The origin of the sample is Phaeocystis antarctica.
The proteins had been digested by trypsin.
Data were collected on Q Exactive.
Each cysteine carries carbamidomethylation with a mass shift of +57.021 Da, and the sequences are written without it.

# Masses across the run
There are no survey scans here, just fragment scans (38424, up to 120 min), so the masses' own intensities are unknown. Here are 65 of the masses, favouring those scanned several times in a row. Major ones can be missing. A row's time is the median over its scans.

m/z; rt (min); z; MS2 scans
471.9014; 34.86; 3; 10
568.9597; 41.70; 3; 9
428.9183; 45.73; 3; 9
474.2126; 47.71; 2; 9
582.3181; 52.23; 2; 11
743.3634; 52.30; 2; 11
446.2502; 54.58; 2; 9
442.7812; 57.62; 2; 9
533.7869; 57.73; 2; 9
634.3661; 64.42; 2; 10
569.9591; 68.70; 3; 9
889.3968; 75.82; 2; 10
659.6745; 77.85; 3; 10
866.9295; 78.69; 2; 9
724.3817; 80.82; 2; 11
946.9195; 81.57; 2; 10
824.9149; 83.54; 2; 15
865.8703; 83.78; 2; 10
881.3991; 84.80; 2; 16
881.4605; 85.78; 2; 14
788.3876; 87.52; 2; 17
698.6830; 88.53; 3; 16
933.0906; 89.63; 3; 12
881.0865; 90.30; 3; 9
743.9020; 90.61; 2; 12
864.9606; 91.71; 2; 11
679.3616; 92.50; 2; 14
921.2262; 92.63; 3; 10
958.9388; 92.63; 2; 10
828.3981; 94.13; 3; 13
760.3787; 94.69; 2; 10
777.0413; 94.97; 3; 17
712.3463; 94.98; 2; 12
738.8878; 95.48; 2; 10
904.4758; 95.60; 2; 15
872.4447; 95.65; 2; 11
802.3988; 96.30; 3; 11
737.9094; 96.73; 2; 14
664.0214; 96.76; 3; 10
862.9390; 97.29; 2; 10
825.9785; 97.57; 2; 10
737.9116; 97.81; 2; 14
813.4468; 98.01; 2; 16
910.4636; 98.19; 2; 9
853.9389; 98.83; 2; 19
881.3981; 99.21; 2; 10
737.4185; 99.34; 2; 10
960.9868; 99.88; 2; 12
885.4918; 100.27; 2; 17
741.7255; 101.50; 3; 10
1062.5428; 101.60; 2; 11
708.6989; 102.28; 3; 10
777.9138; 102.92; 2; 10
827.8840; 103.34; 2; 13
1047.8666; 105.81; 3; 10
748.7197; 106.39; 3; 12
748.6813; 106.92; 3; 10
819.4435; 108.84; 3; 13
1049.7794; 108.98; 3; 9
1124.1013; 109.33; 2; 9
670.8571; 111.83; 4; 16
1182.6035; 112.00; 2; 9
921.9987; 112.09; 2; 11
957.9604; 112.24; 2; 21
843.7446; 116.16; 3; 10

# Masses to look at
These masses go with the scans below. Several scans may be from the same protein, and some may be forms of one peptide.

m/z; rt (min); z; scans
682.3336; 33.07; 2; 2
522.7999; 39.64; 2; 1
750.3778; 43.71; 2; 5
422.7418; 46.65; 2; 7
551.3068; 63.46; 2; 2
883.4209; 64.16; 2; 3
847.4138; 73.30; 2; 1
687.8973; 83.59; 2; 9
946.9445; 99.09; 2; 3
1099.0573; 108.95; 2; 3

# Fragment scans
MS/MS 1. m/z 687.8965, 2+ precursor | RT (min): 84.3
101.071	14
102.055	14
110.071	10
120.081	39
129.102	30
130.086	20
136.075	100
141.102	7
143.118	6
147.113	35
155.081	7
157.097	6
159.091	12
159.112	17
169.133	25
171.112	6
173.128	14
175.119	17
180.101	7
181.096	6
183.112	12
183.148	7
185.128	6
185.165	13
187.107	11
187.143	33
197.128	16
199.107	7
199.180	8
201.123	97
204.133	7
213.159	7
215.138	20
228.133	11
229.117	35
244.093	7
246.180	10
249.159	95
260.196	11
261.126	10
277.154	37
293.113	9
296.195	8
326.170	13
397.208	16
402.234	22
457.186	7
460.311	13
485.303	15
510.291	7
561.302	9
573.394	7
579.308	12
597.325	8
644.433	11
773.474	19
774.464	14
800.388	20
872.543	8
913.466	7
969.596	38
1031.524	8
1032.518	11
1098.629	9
Top hit: LYEPVEAISIIK
Probability correct: 0.99
What each peak is:
- 147.113: y1
- 260.196: y2
- 460.311: y4
- 573.394: y5
- 644.433: y6
- 773.474: y7
- 872.543: y8
- 969.596: y9
- 485.303: y9²⁺
- 1098.629: y10
- 277.154: b2
- 129.102: y1-H2O
- 130.086: y1-NH3
- 249.159: a2
- 326.170: internal EPV
- 397.208: internal PVEA
- 510.291: internal PVEAI
- 597.325: internal PVEAIS
- 102.055: E immonium
- 136.075: Y immonium

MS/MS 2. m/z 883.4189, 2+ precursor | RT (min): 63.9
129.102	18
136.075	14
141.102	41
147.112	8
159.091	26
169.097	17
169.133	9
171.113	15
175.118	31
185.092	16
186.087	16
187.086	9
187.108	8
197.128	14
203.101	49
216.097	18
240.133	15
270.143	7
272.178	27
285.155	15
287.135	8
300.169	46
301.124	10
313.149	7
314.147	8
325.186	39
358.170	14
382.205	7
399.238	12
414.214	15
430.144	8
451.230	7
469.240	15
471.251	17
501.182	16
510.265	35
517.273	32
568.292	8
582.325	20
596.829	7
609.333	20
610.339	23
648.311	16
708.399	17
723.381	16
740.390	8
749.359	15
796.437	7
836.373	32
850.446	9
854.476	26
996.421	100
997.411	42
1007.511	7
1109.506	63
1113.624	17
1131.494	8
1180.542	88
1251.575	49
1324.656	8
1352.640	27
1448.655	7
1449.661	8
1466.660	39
Top hit: LWNTAAICSTMGPSTR
Probability correct: 0.99
What each peak is:
- 175.118: y1
- 517.273: y5
- 648.311: y6
- 749.359: y7
- 996.421: y9
- 1109.506: y10
- 1180.542: y11
- 1251.575: y12
- 1352.640: y13
- 1466.660: y14
- 300.169: b2
- 414.214: b3
- 1448.655: y14-H2O
- 1449.661: y14-NH3
- 568.292: b5-H2O
- 272.178: a2
- 185.092: internal PS
- 216.097: internal NT
- 287.135: internal NTA
- 358.170: internal NTAA
- 159.091: W immonium

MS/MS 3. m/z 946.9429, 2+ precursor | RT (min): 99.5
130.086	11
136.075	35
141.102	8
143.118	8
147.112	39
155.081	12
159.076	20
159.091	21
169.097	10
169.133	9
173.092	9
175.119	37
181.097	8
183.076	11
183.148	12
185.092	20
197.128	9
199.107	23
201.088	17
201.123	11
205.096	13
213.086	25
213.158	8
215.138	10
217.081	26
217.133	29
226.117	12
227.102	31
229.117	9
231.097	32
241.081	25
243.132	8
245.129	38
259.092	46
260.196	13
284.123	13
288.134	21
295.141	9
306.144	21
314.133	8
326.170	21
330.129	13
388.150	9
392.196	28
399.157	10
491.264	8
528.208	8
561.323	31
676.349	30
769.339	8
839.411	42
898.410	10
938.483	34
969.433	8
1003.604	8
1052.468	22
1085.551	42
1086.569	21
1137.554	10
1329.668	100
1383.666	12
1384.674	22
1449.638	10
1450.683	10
Top hit: EEFGTPFFVYDEATLK
Probability correct: 0.90
What each peak is:
- 147.112: y1
- 260.196: y2
- 561.323: y5
- 676.349: y6
- 839.411: y7
- 938.483: y8
- 1085.551: y9
- 1329.668: y11
- 259.092: b2
- 130.086: y1-NH3
- 241.081: b2-H2O
- 388.150: b3-H2O
- 231.097: a2
- 288.134: internal FGT-H2O
- 306.144: internal FGT
- 392.196: internal PFF
- 491.264: internal PFFV
- 136.075: Y immonium

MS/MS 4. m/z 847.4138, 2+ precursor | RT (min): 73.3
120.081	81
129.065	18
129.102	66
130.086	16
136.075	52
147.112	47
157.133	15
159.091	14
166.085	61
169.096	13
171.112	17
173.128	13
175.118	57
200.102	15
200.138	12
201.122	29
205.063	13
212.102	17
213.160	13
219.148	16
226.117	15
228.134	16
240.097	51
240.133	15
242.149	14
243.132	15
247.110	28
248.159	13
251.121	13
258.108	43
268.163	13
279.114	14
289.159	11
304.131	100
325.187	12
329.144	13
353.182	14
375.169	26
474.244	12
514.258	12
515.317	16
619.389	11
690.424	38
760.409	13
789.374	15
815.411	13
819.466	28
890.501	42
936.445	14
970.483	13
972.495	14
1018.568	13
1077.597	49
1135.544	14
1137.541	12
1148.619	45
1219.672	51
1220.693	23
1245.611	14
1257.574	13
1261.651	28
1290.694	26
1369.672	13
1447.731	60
Top hit: VM(+15.99)GENEQAEAFALLR
Probability correct: 0.99
What each peak is:
- 175.118: y1
- 619.389: y5
- 690.424: y6
- 819.466: y7
- 890.501: y8
- 1018.568: y9
- 1261.651: y11
- 1447.731: y13
- 247.110: b2
- 304.131: b3
- 789.374: y14-NH3²⁺
- 240.133: b3-CH4SO
- 815.411: parent-CH4SO²⁺
- 329.144: internal EQA
- 120.081: F immonium

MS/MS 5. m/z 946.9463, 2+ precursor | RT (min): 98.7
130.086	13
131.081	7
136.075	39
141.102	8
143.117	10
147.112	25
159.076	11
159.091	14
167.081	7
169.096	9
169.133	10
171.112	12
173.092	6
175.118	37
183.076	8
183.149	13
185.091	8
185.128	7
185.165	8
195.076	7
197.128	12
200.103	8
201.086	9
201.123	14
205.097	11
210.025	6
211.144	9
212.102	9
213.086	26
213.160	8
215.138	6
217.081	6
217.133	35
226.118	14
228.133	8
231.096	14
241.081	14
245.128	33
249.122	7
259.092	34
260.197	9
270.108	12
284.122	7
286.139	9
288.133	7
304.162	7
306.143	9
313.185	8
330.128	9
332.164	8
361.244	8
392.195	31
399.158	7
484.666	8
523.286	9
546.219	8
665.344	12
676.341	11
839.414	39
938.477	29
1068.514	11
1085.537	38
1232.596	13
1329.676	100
Same precursor as scan 3. Recurring here: that scan's b2, y1, y2, y6, y7, y8, y9 and y11.
Top hit: EEFGTPFFVYDEATLK
Probability correct: 0.99
What each peak is:
- 147.112: y1
- 260.197: y2
- 361.244: y3
- 676.341: y6
- 839.414: y7
- 938.477: y8
- 1085.537: y9
- 1232.596: y10
- 1329.676: y11
- 665.344: y11²⁺
- 259.092: b2
- 130.086: y1-NH3
- 1068.514: y9-NH3
- 241.081: b2-H2O
- 546.219: b5-H2O
- 231.096: a2
- 131.081: internal GT-CO
- 159.076: internal GT
- 173.092: internal AT
- 183.076: internal EA-H2O
- 197.128: internal TL-H2O
- 201.086: internal EA
- 205.097: internal FG
- 215.138: internal TL
- 217.133: internal PF-CO
- 245.128: internal PF
- 288.133: internal FGT-H2O
- 306.143: internal FGT
- 392.195: internal PFF
- 136.075: Y immonium

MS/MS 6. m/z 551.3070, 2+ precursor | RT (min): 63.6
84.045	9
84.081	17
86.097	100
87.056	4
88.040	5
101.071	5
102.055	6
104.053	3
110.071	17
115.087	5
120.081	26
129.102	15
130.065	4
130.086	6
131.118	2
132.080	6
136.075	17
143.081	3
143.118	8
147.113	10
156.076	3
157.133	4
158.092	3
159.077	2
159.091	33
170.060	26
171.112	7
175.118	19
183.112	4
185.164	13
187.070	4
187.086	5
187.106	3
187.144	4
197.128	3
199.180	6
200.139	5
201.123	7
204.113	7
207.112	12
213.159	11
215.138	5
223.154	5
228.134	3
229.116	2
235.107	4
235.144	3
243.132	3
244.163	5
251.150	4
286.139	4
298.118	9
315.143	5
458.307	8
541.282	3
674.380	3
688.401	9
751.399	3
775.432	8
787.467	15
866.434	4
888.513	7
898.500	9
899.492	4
Top hit: WQVTELAVR
Probability correct: 0.99
What each peak is:
- 175.118: y1
- 458.307: y4
- 688.401: y6
- 787.467: y7
- 315.143: b2
- 158.092: y1-NH3
- 898.500: y8-NH3
- 298.118: b2-NH3
- 84.045: E-H2O immonium
- 86.097: L/I immonium
- 101.071: Q immonium
- 102.055: E immonium
- 159.091: W immonium

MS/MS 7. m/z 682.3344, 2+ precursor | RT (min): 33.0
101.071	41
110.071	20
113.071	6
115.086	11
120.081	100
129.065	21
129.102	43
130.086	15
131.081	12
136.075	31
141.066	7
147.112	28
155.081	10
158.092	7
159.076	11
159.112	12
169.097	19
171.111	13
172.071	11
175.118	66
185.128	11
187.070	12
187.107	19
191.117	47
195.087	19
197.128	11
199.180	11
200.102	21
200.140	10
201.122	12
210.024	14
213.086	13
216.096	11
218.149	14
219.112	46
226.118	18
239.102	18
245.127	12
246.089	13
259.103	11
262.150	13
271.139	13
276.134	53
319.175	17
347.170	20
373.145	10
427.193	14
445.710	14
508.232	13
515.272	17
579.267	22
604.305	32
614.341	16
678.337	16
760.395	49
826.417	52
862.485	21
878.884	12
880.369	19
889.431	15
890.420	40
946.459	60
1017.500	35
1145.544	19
Top hit: FAGAAGEGVSGVADR
Probability correct: 0.99
What each peak is:
- 175.118: y1
- 604.305: y6
- 760.395: y8
- 889.431: y9
- 946.459: y10
- 1017.500: y11
- 1145.544: y13
- 219.112: b2
- 276.134: b3
- 347.170: b4
- 158.092: y1-NH3
- 191.117: a2
- 319.175: a4
- 200.102: internal AGA
- 271.139: internal AGAA
- 120.081: F immonium

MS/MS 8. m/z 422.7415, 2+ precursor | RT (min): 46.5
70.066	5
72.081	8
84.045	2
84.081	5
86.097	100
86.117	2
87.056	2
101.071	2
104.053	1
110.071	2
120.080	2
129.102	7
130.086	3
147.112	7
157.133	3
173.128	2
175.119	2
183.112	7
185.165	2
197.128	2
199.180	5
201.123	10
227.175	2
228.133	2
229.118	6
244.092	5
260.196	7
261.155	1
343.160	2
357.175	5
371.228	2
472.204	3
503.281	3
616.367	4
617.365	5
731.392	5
Top hit: LDLNELK
Probability correct: 0.99
What each peak is:
- 147.112: y1
- 260.196: y2
- 503.281: y4
- 616.367: y5
- 731.392: y6
- 229.118: b2
- 129.102: y1-H2O
- 130.086: y1-NH3
- 371.228: y3-H2O
- 201.123: a2
- 228.133: internal LN
- 244.092: internal NE
- 343.160: internal DLN
- 357.175: internal LNE
- 472.204: internal DLNE
- 84.045: E-H2O immonium
- 84.081: K-NH3 immonium
- 86.097: L/I immonium
- 87.056: N immonium

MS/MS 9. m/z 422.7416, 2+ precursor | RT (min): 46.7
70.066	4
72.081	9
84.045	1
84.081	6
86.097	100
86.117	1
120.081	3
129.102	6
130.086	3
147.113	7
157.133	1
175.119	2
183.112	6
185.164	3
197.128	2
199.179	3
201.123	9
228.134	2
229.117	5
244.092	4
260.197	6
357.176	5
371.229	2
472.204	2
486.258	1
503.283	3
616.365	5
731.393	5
Same precursor as scan 8 and at about the same time. The peaks in common include scan 8's b2, y1, y2, y4, y5 and y6.
Top hit: LDLNELK
Probability correct: 0.99
What each peak is:
- 147.113: y1
- 260.197: y2
- 503.283: y4
- 616.365: y5
- 731.393: y6
- 229.117: b2
- 129.102: y1-H2O
- 130.086: y1-NH3
- 371.229: y3-H2O
- 486.258: y4-NH3
- 201.123: a2
- 228.134: internal LN
- 244.092: internal NE
- 357.176: internal LNE
- 472.204: internal DLNE
- 84.045: E-H2O immonium
- 84.081: K-NH3 immonium
- 86.097: L/I immonium

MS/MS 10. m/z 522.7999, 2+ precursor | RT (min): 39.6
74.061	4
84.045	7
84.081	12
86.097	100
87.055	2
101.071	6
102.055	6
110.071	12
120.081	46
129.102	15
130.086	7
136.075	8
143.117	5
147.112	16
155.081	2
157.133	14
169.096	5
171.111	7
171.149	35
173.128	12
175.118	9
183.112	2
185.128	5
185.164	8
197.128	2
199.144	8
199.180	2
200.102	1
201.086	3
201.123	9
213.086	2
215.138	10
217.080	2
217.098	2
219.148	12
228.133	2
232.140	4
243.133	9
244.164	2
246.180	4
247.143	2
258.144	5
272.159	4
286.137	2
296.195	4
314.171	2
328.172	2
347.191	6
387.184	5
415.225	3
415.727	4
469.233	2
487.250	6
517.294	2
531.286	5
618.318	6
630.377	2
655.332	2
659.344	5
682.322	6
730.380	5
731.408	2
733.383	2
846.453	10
Top hit: VVDTLGLAEK
Probability correct: 0.99
What each peak is:
- 147.112: y1
- 347.191: y3
- 517.294: y5
- 630.377: y6
- 846.453: y8
- 199.144: b2
- 314.171: b3
- 415.225: b4
- 129.102: y1-H2O
- 130.086: y1-NH3
- 258.144: y2-H2O
- 171.149: a2
- 272.159: internal TLG
- 387.184: internal DTLG
- 74.061: T immonium
- 84.045: E-H2O immonium
- 84.081: K-NH3 immonium
- 86.097: L/I immonium
- 102.055: E immonium

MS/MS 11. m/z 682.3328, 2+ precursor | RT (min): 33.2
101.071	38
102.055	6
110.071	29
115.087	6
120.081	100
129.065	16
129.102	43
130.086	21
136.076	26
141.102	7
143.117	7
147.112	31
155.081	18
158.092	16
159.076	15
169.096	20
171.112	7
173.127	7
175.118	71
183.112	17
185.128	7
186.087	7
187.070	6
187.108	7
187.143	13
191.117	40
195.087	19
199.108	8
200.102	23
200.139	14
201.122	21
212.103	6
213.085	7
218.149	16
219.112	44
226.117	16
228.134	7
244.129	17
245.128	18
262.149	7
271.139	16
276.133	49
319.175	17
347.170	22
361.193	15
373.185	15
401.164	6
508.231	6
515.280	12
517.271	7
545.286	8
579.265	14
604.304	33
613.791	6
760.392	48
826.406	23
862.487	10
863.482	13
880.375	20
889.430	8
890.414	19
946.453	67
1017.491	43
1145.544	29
The same precursor as scan 7 and at about the same time. Recurring here: scan 7's b4, y1, y6, y8, y9, y10, y11 and y13.
Top hit: FAGAAGEGVSGVADR
Probability correct: 0.99
What each peak is:
- 175.118: y1
- 517.271: y5
- 604.304: y6
- 760.392: y8
- 889.430: y9
- 946.453: y10
- 1017.491: y11
- 1145.544: y13
- 219.112: b2
- 276.133: b3
- 347.170: b4
- 158.092: y1-NH3
- 191.117: a2
- 319.175: a4
- 101.071: internal AG-CO
- 129.065: internal AG
- 143.117: internal VA-CO
- 159.076: internal GE-CO
- 169.096: internal VS-H2O
- 171.112: internal VA
- 187.070: internal GE
- 187.108: internal VS
- 200.102: internal AGA
- 226.117: internal GVS-H2O
- 228.134: internal GVA
- 244.129: internal GVS
- 271.139: internal AGAA
- 102.055: E immonium
- 120.081: F immonium

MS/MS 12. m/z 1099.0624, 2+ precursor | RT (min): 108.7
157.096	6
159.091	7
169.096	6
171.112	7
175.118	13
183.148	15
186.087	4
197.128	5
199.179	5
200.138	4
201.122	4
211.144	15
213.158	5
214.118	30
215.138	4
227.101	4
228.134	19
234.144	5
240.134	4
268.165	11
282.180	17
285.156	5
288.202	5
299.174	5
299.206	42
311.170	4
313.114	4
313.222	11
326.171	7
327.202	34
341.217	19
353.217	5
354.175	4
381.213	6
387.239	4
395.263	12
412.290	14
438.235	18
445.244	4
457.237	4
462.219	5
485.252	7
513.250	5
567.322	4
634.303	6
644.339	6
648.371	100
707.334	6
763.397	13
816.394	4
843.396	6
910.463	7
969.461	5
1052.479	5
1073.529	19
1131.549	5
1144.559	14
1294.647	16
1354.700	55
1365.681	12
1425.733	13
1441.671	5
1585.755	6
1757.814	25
Top hit: VGGLIGDCAPLAYFDPLGFSK
Probability correct: 0.90
What each peak is:
- 234.144: y2
- 381.213: y3
- 438.235: y4
- 648.371: y6
- 763.397: y7
- 910.463: y8
- 1073.529: y9
- 1144.559: y10
- 1354.700: y12
- 1425.733: y13
- 1585.755: y14
- 1757.814: y16
- 157.096: b2
- 214.118: b3
- 327.202: b4
- 843.396: b9
- 299.206: a4
- 169.096: internal AP
- 171.112: internal GL
- 183.148: internal PL-CO
- 211.144: internal PL
- 228.134: internal GGL
- 268.165: internal PLG
- 282.180: internal APL
- 326.171: internal DPL
- 341.217: internal GGLI
- 353.217: internal APLA
- 445.244: internal PLAY
- 707.334: internal PLAYFD

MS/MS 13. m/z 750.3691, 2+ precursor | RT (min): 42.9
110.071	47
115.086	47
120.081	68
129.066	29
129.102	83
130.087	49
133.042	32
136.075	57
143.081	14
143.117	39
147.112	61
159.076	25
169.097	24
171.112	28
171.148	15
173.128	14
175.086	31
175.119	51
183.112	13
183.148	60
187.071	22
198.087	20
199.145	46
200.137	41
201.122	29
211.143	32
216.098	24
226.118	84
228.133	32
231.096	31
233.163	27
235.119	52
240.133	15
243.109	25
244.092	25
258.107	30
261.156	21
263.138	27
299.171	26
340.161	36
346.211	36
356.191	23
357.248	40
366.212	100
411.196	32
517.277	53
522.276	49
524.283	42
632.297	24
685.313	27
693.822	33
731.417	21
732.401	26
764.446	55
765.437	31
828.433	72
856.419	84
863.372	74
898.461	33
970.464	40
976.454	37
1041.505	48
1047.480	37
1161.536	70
Top hit: LPQNAICADCPIK
Probability correct: 0.99
What each peak is:
- 147.112: y1
- 357.248: y3
- 517.277: y4
- 632.297: y5
- 863.372: y7
- 976.454: y8
- 1047.480: y9
- 1161.536: y10
- 693.822: y12²⁺
- 211.143: b2
- 524.283: b5
- 129.102: y1-H2O
- 130.087: y1-NH3
- 685.313: y12-NH3²⁺
- 183.148: a2
- 299.171: internal NAI
- 340.161: internal PQN
- 411.196: internal PQNA
- 133.042: C(cam) immonium

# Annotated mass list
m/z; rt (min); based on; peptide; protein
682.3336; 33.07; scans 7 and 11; FAGAAGEGVSGVADR; Tim44-like domain-containing protein (A0A7S0HDP5)
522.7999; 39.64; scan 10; VVDTLGLAEK; Uncharacterized protein (A0A7S0HPG0)
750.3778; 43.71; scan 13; LPQNAICADCPIK; Arf-GAP domain-containing protein (A0A7S0I5R3)
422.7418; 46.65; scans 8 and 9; LDLNELK; Ribosomal protein (A0A7S0EE90)
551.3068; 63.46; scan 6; WQVTELAVR; Tim44-like domain-containing protein (A0A7S0HDP5)
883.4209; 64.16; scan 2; LWNTAAICSTMGPSTR; Ribosomal protein (A0A7S0EE90)
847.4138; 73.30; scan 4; VM(+15.99)GENEQAEAFALLR; Tim44-like domain-containing protein (A0A7S0HDP5)
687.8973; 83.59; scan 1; LYEPVEAISIIK; Ribosomal protein (A0A7S0EE90)
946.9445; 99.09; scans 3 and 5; EEFGTPFFVYDEATLK; Orn/DAP/Arg decarboxylase 2 N-terminal domain-containing protein (A0A7S0HMQ3)
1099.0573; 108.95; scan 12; VGGLIGDCAPLAYFDPLGFSK; Uncharacterized protein (A0A7S0E1K9)

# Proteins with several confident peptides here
- Scans 1, 2, 8 and 9: 3 peptides of Ribosomal protein (PANT1444_LOCUS6921, A0A7S0EE90). These scans cover residues 56-67 and 244-266 of its 272 residues.
- Scans 4, 6, 7 and 11: 3 peptides of Tim44-like domain-containing protein (PANT1444_LOCUS4196, A0A7S0HDP5). These scans cover residues 124-153 and 291-299 of its 305 residues.